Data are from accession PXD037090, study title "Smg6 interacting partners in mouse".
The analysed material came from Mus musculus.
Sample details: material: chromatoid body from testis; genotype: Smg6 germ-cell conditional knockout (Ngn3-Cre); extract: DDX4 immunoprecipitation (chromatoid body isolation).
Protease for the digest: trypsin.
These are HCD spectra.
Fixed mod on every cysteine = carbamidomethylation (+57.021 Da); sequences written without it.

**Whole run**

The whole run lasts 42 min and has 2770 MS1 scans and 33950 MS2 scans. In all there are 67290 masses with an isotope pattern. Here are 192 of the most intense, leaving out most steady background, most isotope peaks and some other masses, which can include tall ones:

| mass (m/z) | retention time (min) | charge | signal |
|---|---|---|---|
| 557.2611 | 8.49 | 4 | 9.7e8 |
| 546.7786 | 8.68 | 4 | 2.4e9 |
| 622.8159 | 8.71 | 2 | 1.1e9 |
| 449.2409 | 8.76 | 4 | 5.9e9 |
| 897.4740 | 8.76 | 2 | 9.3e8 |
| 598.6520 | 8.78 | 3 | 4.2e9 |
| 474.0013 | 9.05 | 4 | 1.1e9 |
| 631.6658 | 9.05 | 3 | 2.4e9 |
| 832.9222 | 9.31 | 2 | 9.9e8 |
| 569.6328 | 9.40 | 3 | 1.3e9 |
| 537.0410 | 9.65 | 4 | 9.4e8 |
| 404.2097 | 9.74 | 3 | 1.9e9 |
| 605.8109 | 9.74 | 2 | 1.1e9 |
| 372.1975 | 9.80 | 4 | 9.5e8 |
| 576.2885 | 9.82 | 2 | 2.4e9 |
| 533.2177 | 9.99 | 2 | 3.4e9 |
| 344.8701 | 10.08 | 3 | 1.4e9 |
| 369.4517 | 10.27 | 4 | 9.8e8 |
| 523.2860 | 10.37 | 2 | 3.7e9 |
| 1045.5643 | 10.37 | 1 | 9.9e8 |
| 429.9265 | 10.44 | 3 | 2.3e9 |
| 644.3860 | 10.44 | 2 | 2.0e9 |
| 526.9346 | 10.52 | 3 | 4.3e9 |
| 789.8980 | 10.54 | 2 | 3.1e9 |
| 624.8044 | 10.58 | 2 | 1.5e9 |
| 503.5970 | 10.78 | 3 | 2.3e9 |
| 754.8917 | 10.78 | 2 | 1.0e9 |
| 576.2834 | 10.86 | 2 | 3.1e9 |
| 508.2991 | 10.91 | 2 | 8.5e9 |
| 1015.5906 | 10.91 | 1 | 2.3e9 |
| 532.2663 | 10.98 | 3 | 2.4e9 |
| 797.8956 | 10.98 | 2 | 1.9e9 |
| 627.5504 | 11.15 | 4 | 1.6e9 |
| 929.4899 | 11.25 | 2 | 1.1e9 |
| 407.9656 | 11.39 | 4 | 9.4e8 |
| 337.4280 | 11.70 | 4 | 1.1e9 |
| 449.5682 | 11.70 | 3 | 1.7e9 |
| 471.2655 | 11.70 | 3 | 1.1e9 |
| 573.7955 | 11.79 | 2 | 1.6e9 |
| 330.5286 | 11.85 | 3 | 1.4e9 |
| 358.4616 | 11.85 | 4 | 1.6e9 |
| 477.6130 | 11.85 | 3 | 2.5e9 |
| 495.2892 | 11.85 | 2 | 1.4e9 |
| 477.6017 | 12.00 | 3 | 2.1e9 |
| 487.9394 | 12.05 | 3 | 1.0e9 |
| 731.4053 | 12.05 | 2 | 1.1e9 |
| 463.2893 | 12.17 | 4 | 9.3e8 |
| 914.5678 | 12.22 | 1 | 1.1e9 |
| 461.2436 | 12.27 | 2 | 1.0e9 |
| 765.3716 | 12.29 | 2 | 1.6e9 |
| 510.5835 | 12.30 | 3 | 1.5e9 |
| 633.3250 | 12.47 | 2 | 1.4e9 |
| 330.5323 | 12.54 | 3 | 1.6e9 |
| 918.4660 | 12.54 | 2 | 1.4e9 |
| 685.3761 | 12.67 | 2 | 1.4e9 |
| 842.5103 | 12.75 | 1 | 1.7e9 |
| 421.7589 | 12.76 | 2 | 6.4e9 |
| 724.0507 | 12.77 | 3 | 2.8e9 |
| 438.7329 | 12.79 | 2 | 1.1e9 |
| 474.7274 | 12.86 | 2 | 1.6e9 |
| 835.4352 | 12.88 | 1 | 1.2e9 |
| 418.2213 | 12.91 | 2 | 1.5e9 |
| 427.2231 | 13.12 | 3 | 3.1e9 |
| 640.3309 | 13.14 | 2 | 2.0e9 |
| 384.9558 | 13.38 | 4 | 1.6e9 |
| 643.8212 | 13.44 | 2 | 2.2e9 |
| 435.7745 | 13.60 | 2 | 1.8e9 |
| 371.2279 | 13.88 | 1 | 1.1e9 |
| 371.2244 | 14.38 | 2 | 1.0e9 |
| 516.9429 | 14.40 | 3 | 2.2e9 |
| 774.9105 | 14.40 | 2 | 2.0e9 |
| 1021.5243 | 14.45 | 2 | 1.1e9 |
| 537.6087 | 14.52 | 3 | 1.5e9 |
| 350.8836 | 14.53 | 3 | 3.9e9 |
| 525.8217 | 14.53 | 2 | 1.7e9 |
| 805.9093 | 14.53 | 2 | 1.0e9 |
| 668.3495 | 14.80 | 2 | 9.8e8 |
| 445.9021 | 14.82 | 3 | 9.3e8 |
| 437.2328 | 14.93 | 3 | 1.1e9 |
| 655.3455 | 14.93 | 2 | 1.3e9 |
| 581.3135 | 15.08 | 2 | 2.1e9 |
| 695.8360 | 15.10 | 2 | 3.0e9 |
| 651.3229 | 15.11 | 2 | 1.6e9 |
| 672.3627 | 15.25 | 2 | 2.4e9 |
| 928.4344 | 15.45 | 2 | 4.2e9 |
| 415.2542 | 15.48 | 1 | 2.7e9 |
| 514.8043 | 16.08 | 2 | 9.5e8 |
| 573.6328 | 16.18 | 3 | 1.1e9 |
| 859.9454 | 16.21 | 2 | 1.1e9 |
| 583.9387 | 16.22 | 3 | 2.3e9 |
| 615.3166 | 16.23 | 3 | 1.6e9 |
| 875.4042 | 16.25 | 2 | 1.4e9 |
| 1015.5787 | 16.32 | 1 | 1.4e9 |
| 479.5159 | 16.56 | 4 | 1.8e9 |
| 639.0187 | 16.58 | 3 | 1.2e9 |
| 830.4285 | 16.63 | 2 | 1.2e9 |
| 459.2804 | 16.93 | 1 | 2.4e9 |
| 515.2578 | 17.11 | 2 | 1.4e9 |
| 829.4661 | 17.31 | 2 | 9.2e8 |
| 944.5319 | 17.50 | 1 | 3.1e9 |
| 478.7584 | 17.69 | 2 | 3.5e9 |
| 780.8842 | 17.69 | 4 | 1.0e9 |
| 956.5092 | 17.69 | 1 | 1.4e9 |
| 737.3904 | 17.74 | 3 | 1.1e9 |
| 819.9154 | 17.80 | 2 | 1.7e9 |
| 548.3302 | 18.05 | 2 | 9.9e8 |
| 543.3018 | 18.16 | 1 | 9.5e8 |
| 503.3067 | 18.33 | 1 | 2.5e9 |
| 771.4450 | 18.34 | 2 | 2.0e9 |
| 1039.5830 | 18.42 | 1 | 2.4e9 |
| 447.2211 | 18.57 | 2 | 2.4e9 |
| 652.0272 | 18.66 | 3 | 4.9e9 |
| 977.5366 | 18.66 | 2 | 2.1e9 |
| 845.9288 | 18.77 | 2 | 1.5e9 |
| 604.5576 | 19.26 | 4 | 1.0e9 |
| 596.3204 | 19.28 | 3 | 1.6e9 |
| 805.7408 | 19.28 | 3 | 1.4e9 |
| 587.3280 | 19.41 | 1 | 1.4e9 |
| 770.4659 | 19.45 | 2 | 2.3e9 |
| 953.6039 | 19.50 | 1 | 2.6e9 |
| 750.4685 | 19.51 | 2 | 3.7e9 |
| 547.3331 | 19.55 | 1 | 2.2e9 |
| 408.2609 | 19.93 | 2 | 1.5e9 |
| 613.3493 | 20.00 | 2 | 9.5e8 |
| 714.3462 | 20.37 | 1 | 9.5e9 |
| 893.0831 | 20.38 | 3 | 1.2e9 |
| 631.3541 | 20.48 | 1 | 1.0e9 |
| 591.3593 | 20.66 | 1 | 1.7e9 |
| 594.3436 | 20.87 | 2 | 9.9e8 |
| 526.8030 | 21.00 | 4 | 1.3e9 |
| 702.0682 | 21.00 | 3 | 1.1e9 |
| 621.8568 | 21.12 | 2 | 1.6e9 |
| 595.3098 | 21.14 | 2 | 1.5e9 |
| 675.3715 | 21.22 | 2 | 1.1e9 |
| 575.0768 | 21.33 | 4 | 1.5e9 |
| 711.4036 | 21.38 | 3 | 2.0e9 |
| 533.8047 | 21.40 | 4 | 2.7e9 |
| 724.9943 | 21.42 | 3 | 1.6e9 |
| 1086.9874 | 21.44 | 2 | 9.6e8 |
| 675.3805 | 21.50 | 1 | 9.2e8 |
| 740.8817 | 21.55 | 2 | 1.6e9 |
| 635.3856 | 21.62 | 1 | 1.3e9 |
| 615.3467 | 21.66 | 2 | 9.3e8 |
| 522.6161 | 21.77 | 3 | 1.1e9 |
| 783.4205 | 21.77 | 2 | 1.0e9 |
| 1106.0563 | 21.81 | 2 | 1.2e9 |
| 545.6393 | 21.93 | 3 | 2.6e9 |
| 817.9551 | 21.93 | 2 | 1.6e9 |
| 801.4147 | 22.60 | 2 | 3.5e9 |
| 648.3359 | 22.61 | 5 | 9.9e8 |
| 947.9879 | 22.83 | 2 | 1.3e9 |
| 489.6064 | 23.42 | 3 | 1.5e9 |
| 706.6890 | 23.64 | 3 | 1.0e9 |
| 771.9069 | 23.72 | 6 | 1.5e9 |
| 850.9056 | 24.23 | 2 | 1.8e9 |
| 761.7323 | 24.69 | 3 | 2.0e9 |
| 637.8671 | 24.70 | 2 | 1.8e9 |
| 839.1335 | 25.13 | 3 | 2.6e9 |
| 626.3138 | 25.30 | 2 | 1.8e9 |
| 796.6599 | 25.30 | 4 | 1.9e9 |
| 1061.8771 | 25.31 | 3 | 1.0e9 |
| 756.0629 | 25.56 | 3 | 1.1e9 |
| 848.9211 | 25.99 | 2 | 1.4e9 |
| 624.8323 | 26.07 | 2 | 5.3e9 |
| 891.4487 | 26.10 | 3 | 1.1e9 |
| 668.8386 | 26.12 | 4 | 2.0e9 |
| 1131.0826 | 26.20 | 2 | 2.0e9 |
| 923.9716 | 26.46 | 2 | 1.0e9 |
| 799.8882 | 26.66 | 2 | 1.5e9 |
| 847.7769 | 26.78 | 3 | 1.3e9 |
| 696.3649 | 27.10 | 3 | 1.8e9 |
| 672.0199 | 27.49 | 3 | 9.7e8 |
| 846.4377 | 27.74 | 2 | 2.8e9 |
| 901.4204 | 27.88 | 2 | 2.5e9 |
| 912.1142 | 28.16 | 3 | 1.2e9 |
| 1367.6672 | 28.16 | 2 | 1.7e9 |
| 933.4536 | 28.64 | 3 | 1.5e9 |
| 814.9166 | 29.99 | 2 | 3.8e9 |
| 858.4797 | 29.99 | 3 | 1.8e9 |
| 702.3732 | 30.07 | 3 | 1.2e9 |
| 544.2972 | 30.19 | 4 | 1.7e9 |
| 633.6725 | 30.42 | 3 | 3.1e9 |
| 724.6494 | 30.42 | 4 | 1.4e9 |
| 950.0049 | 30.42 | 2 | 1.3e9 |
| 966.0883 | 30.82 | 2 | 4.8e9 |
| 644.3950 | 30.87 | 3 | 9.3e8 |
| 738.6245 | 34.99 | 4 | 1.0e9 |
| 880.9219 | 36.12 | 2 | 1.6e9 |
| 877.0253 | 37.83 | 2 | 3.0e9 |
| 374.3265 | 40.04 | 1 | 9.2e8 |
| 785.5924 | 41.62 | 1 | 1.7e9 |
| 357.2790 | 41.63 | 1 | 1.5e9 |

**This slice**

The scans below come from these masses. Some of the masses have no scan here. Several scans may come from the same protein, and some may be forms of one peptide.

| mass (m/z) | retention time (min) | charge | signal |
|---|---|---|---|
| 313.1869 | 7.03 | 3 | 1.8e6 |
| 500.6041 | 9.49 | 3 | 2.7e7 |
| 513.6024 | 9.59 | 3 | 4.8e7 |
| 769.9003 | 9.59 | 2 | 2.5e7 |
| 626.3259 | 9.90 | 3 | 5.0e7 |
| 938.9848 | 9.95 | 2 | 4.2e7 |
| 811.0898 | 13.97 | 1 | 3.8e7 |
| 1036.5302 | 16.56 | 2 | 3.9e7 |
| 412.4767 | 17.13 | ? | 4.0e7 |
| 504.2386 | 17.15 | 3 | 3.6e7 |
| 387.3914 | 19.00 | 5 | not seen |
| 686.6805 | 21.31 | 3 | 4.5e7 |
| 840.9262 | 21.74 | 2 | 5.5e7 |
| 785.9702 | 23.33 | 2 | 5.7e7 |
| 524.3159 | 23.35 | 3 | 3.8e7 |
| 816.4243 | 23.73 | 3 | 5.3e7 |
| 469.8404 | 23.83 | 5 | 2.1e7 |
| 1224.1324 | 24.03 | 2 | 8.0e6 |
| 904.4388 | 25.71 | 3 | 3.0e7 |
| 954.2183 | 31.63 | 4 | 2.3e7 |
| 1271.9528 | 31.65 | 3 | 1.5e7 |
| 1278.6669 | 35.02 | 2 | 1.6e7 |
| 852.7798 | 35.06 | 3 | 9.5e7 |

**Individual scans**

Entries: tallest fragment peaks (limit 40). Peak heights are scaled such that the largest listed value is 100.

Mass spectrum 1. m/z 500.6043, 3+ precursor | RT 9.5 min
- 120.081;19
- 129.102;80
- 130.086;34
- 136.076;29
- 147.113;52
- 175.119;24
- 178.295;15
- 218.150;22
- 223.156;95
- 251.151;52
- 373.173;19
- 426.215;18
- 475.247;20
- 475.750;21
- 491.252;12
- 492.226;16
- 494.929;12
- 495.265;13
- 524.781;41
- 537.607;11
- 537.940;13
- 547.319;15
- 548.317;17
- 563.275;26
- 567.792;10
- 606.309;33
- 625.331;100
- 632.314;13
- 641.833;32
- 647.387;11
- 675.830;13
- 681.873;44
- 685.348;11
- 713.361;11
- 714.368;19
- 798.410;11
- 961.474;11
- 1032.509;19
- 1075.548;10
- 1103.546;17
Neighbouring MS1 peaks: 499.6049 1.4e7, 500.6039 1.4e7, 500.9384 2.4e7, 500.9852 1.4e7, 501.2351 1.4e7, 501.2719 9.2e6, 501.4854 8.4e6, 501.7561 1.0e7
First choice: HIAVERDQVYAAK
Confidence: near certain
Protein: Tudor domain-containing protein 7 (Tdrd7, Q8K1H1)
Labelled peaks: 129.102: y1-H2O | 130.086: y1-NH3 | 136.076: imm(Y) | 147.113: y1 | 218.150: y2 | 223.156: a2 | 251.151: b2 | 475.247: b8^2+ | 475.750: b8^2+ iso1 | 494.929: precursor-NH3^3+ | 495.265: precursor-NH3^3+ iso1 | 524.781: b9^2+ | 606.309: b10^2+ | 625.331: y11^2+ | 641.833: b11^2+ | 681.873: y12^2+

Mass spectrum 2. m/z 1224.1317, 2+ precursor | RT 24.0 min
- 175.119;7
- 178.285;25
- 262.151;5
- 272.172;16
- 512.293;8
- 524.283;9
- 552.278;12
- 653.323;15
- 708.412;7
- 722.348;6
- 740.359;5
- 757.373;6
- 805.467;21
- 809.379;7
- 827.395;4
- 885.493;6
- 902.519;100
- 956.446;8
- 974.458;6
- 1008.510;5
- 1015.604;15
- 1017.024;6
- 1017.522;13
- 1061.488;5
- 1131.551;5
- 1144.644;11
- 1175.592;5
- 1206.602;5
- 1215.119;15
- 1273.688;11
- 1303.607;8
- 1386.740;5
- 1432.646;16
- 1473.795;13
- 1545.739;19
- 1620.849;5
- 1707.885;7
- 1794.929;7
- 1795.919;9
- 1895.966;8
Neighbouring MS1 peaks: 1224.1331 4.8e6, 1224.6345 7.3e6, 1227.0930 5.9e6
First choice: SVLDHTSSFSLEELPPPVHLSR
Confidence: near certain
Protein: Tudor domain-containing protein 7 (Tdrd7, Q8K1H1)
Labelled peaks: 175.119: y1 | 262.151: y2 | 512.293: y4 | 524.283: a5 | 552.278: b5 | 653.323: b6 | 708.412: y6 | 722.348: b7-H2O | 740.359: b7 | 805.467: y7 | 809.379: b8-H2O | 827.395: b8 | 885.493: y8-NH3 | 902.519: y8 | 956.446: b9-H2O | 974.458: b9 | 1008.510: y18-NH3^2+ | 1015.604: y9 | 1017.024: y18^2+ | 1017.522: y18^2+ iso1 | 1061.488: b10 | 1144.644: y10 | 1215.119: precursor-H2O^2+ | 1273.688: y11 | 1303.607: b12 | 1432.646: b13 | 1473.795: y13 | 1545.739: b14 | 1620.849: y14 | 1707.885: y15 | 1794.929: y16 | 1795.919: y16 iso1 | 1895.966: y17

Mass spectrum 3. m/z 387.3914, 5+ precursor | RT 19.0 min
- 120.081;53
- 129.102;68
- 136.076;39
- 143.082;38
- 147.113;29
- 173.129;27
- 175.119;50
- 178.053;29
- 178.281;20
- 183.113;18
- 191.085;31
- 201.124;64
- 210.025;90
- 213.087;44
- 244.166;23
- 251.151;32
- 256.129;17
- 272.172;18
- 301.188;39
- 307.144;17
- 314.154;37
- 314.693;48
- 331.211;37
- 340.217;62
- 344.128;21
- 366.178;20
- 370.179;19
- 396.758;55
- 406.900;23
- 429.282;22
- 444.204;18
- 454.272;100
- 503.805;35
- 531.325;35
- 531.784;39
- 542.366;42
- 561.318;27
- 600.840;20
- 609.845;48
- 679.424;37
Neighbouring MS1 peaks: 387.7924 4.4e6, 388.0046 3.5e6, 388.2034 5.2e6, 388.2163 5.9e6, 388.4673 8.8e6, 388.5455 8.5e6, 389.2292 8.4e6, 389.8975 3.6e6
First choice: LNDLLHKTEDYFHCK
Confidence: toss-up
Protein: Tudor domain-containing protein 7 (Tdrd7, Q8K1H1), if the peptide is right
Labelled peaks: 120.081: imm(F) | 129.102: y1-H2O | 136.076: imm(Y) | 147.113: y1 | 307.144: y2 | 444.204: y3

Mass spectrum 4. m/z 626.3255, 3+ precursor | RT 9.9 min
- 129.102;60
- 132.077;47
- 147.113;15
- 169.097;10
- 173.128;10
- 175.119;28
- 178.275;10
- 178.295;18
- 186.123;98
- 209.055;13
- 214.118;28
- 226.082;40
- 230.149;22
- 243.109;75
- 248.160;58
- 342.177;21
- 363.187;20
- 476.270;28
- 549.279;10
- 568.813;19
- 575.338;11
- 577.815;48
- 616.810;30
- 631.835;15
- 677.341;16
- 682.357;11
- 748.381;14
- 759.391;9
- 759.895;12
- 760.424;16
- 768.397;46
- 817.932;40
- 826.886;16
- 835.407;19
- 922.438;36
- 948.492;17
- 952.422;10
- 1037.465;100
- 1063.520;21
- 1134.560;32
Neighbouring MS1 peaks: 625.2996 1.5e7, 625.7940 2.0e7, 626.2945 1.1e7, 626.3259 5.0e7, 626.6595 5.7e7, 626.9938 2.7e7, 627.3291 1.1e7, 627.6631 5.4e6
First choice: NQVTATKADGSTQVIDTK
Confidence: near certain
Protein: Dihydrolipoyl dehydrogenase, mitochondrial (Dld, O08749)
Labelled peaks: 129.102: y1-H2O | 147.113: y1 | 226.082: b2-NH3 | 230.149: y2-H2O | 243.109: b2 | 248.160: y2 | 342.177: b3 | 363.187: y3 | 476.270: y4 | 575.338: y5 | 631.835: y12^2+ | 682.357: y13^2+ | 759.391: y15-H2O^2+ | 759.895: y15-H2O^2+ iso1 | 768.397: y15^2+ | 817.932: y16^2+ | 948.492: y9 | 1063.520: y10 | 1134.560: y11

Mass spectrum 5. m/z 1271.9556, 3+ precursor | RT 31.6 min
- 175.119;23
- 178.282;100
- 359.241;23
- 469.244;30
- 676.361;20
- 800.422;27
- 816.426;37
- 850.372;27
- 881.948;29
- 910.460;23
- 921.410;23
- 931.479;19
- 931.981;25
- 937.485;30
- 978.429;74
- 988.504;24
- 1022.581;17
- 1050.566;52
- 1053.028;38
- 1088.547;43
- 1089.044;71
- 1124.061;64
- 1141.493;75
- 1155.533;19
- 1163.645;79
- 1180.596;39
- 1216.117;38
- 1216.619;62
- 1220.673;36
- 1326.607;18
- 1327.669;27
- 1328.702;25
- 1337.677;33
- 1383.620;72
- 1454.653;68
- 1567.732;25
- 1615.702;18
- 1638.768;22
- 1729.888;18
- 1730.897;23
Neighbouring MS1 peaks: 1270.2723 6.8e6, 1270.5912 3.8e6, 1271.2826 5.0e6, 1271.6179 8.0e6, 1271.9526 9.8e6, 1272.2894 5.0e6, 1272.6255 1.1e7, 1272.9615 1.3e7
First choice: STDRVLGAHILGPGAGEMVNEAALALEYGASCEDIAR
Confidence: near certain
Protein: Dihydrolipoyl dehydrogenase, mitochondrial (Dld, O08749)
Labelled peaks: 175.119: y1 | 359.241: y3 | 469.244: b9^2+ | 800.422: b8 | 816.426: b17^2+ | 850.372: y7 | 881.948: b18^2+ | 921.410: y8 | 931.479: b19^2+ | 931.981: b19^2+ iso1 | 937.485: b9 | 978.429: y9 | 988.504: b20^2+ | 1050.566: b10 | 1053.028: b21^2+ | 1088.547: b22^2+ | 1089.044: b22^2+ iso1 | 1124.061: b23^2+ | 1141.493: y10 | 1163.645: b11 | 1180.596: b24^2+ | 1216.117: b25^2+ | 1216.619: b25^2+ iso1 | 1220.673: b12 | 1383.620: y12 | 1454.653: y13 | 1567.732: y14 | 1638.768: y15

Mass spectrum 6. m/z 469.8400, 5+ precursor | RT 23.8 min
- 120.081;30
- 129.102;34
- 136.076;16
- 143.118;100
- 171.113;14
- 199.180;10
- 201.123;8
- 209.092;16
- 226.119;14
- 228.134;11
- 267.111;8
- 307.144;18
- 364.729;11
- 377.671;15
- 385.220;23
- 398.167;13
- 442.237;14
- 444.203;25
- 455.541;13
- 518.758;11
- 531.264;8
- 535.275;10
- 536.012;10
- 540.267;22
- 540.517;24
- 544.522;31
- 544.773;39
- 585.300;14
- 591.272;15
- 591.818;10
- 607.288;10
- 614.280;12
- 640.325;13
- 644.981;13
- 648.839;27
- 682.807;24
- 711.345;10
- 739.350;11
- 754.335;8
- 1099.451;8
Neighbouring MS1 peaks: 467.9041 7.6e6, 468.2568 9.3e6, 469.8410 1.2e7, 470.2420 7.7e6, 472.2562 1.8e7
First choice: GLNKLNDLLHKTEDYFHCK
Confidence: near certain
Protein: Tudor domain-containing protein 7 (Tdrd7, Q8K1H1)
Labelled peaks: 120.081: imm(F) | 129.102: y1-H2O | 136.076: imm(Y) | 143.118: a2 | 171.113: b2 | 228.134: LN internal | 307.144: y2 | 377.671: y5^2+ | 444.203: y3 | 455.541: y10^3+ | 591.272: y4 | 607.288: y14^3+ | 614.280: y9^2+ | 644.981: y15^3+ | 682.807: y10^2+ | 739.350: y11^2+ | 754.335: y5 | 1099.451: y8

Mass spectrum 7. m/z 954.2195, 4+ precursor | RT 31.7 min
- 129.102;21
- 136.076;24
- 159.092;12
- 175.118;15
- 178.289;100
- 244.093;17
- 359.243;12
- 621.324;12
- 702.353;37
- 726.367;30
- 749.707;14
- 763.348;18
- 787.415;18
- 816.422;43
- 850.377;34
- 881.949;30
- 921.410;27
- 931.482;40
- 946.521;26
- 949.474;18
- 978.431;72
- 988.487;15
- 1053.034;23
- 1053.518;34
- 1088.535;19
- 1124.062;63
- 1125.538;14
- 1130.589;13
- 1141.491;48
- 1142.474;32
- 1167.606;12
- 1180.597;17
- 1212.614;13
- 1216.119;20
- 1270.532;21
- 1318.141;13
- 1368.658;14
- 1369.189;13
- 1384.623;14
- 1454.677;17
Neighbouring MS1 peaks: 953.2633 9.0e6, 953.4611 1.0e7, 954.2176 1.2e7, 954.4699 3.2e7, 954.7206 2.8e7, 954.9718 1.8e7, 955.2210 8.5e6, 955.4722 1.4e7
Same neutral mass as scan 5, at another charge and at about the same time. The peaks in common include scan 5's b25^2+, y1, y3, y7, y8, y9, y10 and y13.
First choice: STDRVLGAHILGPGAGEMVNEAALALEYGASCEDIAR
Confidence: very likely
Protein: Dihydrolipoyl dehydrogenase, mitochondrial (Dld, O08749)
Labelled peaks: 136.076: imm(Y) | 175.118: y1 | 244.093: NE internal | 359.243: y3 | 621.324: b19^3+ | 702.353: b21^3+ | 749.707: b23^3+ | 763.348: y6 | 787.415: b24^3+ | 816.422: b17^2+ | 850.377: y7 | 881.949: b18^2+ | 921.410: y8 | 931.482: b19^2+ | 978.431: y9 | 988.487: b20^2+ | 1053.034: b21^2+ | 1088.535: b22^2+ | 1124.062: b23^2+ | 1141.491: y10 | 1180.597: b24^2+ | 1216.119: b25^2+ | 1270.532: y11 | 1454.677: y13

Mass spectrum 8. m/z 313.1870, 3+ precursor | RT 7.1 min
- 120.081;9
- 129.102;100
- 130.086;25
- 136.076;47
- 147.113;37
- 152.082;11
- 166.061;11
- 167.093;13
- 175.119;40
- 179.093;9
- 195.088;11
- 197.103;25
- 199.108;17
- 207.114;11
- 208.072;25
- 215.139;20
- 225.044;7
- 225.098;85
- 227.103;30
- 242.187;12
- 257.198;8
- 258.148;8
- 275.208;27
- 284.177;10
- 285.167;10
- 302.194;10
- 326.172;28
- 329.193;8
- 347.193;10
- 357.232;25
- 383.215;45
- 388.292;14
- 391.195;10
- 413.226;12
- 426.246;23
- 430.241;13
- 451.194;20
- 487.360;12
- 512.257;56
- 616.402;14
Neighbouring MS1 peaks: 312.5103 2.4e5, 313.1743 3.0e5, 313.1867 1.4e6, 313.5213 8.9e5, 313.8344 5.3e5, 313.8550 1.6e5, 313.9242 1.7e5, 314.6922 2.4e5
First choice: SHPEVIKK
Confidence: near certain
Protein: Tudor domain-containing protein 7 (Tdrd7, Q8K1H1)
Labelled peaks: 129.102: y1-H2O | 130.086: y1-NH3 | 147.113: y1 | 197.103: a2 | 225.098: b2 | 257.198: y2-H2O | 275.208: y2 | 284.177: y7^3+ | 326.172: PEV internal | 357.232: y6^2+ | 388.292: y3 | 451.194: b4 | 487.360: y4 | 616.402: y5

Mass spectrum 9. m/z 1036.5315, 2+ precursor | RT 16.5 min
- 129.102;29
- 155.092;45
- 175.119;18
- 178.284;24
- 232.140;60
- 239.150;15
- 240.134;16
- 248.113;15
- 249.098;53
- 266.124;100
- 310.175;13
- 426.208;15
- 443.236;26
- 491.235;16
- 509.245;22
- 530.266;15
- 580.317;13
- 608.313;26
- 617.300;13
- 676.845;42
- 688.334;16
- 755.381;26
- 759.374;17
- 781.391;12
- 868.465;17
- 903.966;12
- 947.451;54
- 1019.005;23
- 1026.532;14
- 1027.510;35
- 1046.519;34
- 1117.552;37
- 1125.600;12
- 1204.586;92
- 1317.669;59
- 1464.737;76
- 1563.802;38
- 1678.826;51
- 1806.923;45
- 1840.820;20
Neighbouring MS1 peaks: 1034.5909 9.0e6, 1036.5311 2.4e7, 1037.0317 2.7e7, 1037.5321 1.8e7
First choice: HQKDVFLSAVSTAASSPGNR
Confidence: near certain
Protein: Tudor domain-containing protein 7 (Tdrd7, Q8K1H1)
Labelled peaks: 175.119: y1 | 248.113: b2-H2O | 249.098: b2-NH3 | 266.124: b2 | 426.208: y4-NH3 | 443.236: y4 | 491.235: b4-H2O | 509.245: b4 | 530.266: y5 | 580.317: a5 | 608.313: b5 | 617.300: y6 | 688.334: y7 | 755.381: b6 | 759.374: y8 | 868.465: b7 | 903.966: y18^2+ | 947.451: y10 | 1026.532: b9 | 1046.519: y11 | 1117.552: y12 | 1125.600: b10 | 1204.586: y13 | 1317.669: y14 | 1464.737: y15 | 1563.802: y16 | 1678.826: y17 | 1806.923: y18

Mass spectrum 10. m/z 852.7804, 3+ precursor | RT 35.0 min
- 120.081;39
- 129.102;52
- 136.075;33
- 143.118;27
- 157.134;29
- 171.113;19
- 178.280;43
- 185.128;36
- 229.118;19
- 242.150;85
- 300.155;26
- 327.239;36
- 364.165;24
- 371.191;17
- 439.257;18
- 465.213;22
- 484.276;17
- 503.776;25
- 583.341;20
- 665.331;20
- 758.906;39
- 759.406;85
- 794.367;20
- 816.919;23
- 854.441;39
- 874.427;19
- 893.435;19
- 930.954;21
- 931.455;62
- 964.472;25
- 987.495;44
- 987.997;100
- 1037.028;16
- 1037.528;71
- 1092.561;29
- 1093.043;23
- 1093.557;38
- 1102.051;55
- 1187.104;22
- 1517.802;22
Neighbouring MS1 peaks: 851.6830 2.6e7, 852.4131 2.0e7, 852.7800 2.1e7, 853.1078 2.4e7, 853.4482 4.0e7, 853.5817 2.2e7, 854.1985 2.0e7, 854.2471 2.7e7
First choice: LAGLEVLNDDPDLVKAVESLTCGK
Confidence: near certain
Protein: Tudor domain-containing protein 7 (Tdrd7, Q8K1H1)
Labelled peaks: 129.102: y1-H2O | 157.134: a2 | 185.128: b2 | 242.150: b3 | 300.155: GLE internal | 364.165: y3 | 371.191: AGLE internal | 465.213: y4 | 484.276: b5 | 583.341: b6 | 665.331: y6 | 758.906: y14^2+ | 794.367: y7 | 893.435: y8 | 930.954: y17^2+ | 964.472: y9 | 987.495: y18^2+ | 987.997: y18^2+ iso1 | 1037.028: y19^2+ | 1092.561: y10 | 1093.043: y20-NH3^2+ | 1093.557: y10 iso1

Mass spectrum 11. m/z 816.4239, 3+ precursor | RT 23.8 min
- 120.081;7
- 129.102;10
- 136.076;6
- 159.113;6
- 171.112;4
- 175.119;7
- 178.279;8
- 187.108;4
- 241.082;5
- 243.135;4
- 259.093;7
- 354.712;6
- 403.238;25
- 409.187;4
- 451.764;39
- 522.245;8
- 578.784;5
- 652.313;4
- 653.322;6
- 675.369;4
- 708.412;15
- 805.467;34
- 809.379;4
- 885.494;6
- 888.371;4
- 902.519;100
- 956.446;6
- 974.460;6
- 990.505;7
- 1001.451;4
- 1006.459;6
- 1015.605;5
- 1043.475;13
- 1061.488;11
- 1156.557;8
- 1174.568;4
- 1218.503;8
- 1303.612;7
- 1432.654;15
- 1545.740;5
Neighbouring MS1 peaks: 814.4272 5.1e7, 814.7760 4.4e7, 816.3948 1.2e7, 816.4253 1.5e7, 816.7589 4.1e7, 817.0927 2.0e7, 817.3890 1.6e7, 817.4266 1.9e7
Same neutral mass as scan 2, in a different charge state and at about the same time. Shared peaks include that scan's b12, b13, b14, y1, y6, y7, y8 and y9.
First choice: SVLDHTSSFSLEELPPPVHLSR
Confidence: near certain
Protein: Tudor domain-containing protein 7 (Tdrd7, Q8K1H1)
Labelled peaks: 120.081: imm(F) | 159.113: a2 | 175.119: y1 | 187.108: b2 | 241.082: EE-H2O internal | 243.135: LE internal | 259.093: EE internal | 354.712: y6^2+ | 403.238: y7^2+ | 451.764: y8^2+ | 522.245: b10-H2O^2+ | 578.784: b11-H2O^2+ | 652.313: b12^2+ | 653.322: b6 | 708.412: y6 | 805.467: y7 | 809.379: b8-H2O | 885.494: y8-NH3 | 902.519: y8 | 956.446: b9-H2O | 974.460: b9 | 1015.605: y9 | 1043.475: b10-H2O | 1061.488: b10 | 1156.557: b11-H2O | 1174.568: b11 | 1303.612: b12 | 1432.654: b13 | 1545.740: b14

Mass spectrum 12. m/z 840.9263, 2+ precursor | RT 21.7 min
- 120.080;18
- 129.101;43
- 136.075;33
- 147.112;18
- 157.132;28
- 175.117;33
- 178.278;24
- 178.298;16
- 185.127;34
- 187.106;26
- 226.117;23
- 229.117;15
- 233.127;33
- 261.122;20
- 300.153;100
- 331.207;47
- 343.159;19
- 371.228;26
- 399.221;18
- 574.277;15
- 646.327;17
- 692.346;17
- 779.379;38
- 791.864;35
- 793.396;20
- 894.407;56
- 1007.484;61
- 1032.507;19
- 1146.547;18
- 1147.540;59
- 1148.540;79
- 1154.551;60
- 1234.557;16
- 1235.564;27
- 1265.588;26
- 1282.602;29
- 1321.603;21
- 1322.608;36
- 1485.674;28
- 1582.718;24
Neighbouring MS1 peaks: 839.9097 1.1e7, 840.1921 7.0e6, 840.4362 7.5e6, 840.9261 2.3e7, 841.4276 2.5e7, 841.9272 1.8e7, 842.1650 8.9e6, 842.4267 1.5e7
First choice: ALDVQFLDSGNSTSVK
Confidence: near certain
Protein: Tudor domain-containing protein 7 (Tdrd7, Q8K1H1)
Labelled peaks: 120.080: imm(F) | 129.101: y1-H2O | 147.112: y1 | 157.132: a2 | 185.127: b2 | 300.153: b3 | 343.159: DVQ internal | 371.228: a4 | 399.221: b4 | 692.346: y7 | 779.379: y8 | 894.407: y9 | 1007.484: y10 | 1154.551: y11 | 1265.588: y12-NH3 | 1282.602: y12

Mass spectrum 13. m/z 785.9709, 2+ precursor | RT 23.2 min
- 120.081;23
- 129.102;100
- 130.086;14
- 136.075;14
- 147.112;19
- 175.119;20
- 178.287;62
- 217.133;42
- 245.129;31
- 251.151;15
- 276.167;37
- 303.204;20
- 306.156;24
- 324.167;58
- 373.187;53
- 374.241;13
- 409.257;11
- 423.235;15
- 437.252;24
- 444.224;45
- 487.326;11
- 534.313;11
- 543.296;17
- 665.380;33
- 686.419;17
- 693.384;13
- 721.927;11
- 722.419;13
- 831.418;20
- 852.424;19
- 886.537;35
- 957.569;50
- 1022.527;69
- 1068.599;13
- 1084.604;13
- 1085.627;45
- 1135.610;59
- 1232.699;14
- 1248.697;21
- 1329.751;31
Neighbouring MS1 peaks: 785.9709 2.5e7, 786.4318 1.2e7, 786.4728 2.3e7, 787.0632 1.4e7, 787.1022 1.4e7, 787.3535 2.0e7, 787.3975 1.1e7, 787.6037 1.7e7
First choice: KLPFQAVTAQLAGVK
Confidence: near certain
Protein: Tudor domain-containing protein 7 (Tdrd7, Q8K1H1)
Labelled peaks: 120.081: imm(F) | 129.102: y1-H2O | 130.086: y1-NH3 | 147.112: y1 | 303.204: y3 | 373.187: PFQ internal | 374.241: y4 | 444.224: PFQA internal | 487.326: y5 | 534.313: y11-H2O^2+ | 543.296: PFQAV internal | 665.380: y13^2+ | 686.419: y7 | 721.927: y14^2+ | 886.537: y9 | 957.569: y10 | 1068.599: y11-NH3 | 1084.604: b10 | 1085.627: y11 | 1232.699: y12 | 1329.751: y13

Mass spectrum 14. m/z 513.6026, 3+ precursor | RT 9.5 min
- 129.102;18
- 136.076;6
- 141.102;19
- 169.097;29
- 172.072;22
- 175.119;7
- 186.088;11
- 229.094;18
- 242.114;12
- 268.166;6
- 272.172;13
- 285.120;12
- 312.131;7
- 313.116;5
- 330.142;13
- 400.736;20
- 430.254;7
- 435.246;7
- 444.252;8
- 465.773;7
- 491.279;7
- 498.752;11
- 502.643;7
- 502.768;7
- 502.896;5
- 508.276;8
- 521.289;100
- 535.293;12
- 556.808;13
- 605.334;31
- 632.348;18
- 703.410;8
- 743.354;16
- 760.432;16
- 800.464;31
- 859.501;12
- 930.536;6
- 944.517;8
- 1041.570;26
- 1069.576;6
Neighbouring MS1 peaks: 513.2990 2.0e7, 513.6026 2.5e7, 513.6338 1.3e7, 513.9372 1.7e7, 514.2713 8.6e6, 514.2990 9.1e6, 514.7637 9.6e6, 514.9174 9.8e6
First choice: NGGTPAPGSPAESLRK
Confidence: near certain
Protein: Tudor domain-containing protein 7 (Tdrd7, Q8K1H1)
Labelled peaks: 129.102: y1-H2O | 141.102: PA-CO internal | 169.097: PA internal | 172.072: b2 | 229.094: b3 | 242.114: PGS internal | 312.131: b4-H2O | 313.116: b4-NH3 | 330.142: b4 | 400.736: y7^2+ | 435.246: y8-H2O^2+ | 444.252: y8^2+ | 521.289: y10^2+ | 556.808: y11^2+ | 605.334: y12^2+ | 703.410: y6 | 800.464: y7 | 944.517: y9 | 1041.570: y10

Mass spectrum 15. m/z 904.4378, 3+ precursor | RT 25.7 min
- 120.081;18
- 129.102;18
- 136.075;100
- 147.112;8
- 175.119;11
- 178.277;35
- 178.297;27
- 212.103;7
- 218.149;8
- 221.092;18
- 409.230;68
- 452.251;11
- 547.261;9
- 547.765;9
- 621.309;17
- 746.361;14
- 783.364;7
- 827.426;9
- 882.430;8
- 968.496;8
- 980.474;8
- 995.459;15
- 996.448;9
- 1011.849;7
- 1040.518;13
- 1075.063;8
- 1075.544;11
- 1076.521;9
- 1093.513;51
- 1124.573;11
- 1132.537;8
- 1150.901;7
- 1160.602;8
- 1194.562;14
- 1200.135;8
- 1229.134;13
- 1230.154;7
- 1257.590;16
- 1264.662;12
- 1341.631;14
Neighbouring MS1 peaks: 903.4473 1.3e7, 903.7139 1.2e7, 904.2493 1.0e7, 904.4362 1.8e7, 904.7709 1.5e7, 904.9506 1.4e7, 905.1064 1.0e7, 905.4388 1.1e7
First choice: MDETKGVAYVYLFTPNNFPDPHR
Confidence: near certain
Protein: Tudor domain-containing protein 7 (Tdrd7, Q8K1H1)
Labelled peaks: 120.081: imm(F) | 136.075: imm(Y) | 175.119: y1 | 212.103: PN internal | 409.230: y3 | 547.261: y9^2+ | 547.765: b10^2+ | 621.309: y5 | 882.430: y7 | 995.459: b9 | 1093.513: y9 | 1194.562: y10 | 1257.590: b11 | 1341.631: y11

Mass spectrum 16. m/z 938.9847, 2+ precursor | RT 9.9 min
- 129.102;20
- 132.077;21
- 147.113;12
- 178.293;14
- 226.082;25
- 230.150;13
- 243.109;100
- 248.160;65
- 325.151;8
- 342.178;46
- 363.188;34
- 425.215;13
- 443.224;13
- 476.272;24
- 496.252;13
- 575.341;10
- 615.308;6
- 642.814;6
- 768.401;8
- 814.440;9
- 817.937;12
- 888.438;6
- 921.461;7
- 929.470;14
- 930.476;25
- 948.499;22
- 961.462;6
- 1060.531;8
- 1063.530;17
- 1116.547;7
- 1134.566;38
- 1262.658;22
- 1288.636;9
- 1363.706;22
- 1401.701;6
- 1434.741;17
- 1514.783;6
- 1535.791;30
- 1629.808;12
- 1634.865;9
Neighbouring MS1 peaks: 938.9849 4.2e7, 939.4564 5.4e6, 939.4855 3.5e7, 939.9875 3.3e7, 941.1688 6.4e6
Same neutral mass as scan 4, in a different charge state and at about the same time. Shared peaks include scan 4's y3, y4, y5, y9, y10, y11, y15^2+ and y16^2+.
First choice: NQVTATKADGSTQVIDTK
Confidence: near certain
Protein: Dihydrolipoyl dehydrogenase, mitochondrial (Dld, O08749)
Labelled peaks: 129.102: y1-H2O | 147.113: y1 | 226.082: b2-NH3 | 230.150: y2-H2O | 243.109: b2 | 248.160: y2 | 325.151: b3-NH3 | 342.178: b3 | 363.188: y3 | 425.215: b4-H2O | 443.224: b4 | 476.272: y4 | 496.252: b5-H2O | 575.341: y5 | 615.308: b6 | 642.814: b13-H2O^2+ | 768.401: y15^2+ | 814.440: b8 | 817.937: y16^2+ | 929.470: b9 | 930.476: precursor-NH3^2+ | 948.499: y9 | 1063.530: y10 | 1116.547: y11-H2O | 1134.566: y11 | 1262.658: y12 | 1363.706: y13 | 1401.701: b14 | 1434.741: y14 | 1514.783: b15 | 1535.791: y15 | 1629.808: b16 | 1634.865: y16

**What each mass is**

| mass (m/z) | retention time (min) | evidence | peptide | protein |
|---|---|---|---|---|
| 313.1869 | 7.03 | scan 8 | SHPEVIKK | Tdrd7 |
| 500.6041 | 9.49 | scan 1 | HIAVERDQVYAAK | Tdrd7 |
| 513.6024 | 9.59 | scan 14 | NGGTPAPGSPAESLRK | Tdrd7 |
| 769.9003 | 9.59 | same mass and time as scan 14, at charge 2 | NGGTPAPGSPAESLRK | Tdrd7 |
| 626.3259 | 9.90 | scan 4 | NQVTATKADGSTQVIDTK | Dld |
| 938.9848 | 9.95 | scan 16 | NQVTATKADGSTQVIDTK | Dld |
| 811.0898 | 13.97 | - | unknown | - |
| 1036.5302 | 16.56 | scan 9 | HQKDVFLSAVSTAASSPGNR | Tdrd7 |
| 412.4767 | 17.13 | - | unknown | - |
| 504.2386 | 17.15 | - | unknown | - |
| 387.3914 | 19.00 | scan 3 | LNDLLHKTEDYFHCK (uncertain) | Tdrd7, if the peptide is right |
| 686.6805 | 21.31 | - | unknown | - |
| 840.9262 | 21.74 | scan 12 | ALDVQFLDSGNSTSVK | Tdrd7 |
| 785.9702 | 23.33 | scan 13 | KLPFQAVTAQLAGVK | Tdrd7 |
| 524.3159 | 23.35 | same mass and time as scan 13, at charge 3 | KLPFQAVTAQLAGVK | Tdrd7 |
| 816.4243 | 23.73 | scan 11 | SVLDHTSSFSLEELPPPVHLSR | Tdrd7 |
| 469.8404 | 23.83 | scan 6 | GLNKLNDLLHKTEDYFHCK | Tdrd7 |
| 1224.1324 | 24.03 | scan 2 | SVLDHTSSFSLEELPPPVHLSR | Tdrd7 |
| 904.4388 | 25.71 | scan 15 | MDETKGVAYVYLFTPNNFPDPHR | Tdrd7 |
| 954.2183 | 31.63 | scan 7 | STDRVLGAHILGPGAGEMVNEAALALEYGASCEDIAR | Dld |
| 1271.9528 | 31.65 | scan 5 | STDRVLGAHILGPGAGEMVNEAALALEYGASCEDIAR | Dld |
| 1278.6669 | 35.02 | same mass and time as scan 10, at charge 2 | LAGLEVLNDDPDLVKAVESLTCGK | Tdrd7 |
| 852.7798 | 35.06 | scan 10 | LAGLEVLNDDPDLVKAVESLTCGK | Tdrd7 |

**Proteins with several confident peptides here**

- Scans 1, 2, 6, 8, 9, 10, 11, 12, 13, 14 and 15: 10 peptides of Tudor domain-containing protein 7 (Tdrd7, Q8K1H1). These scans cover residues 567-590, 663-681, 719-734, 796-818, 832-897, 944-956 and 1002-1016 of its 1086 residues. Scan 3 may belong here too.
- Scans 4, 5, 7 and 16: 2 peptides of Dihydrolipoyl dehydrogenase, mitochondrial (Dld, O08749). These scans cover residues 160-177 and 446-482 of its 509 residues.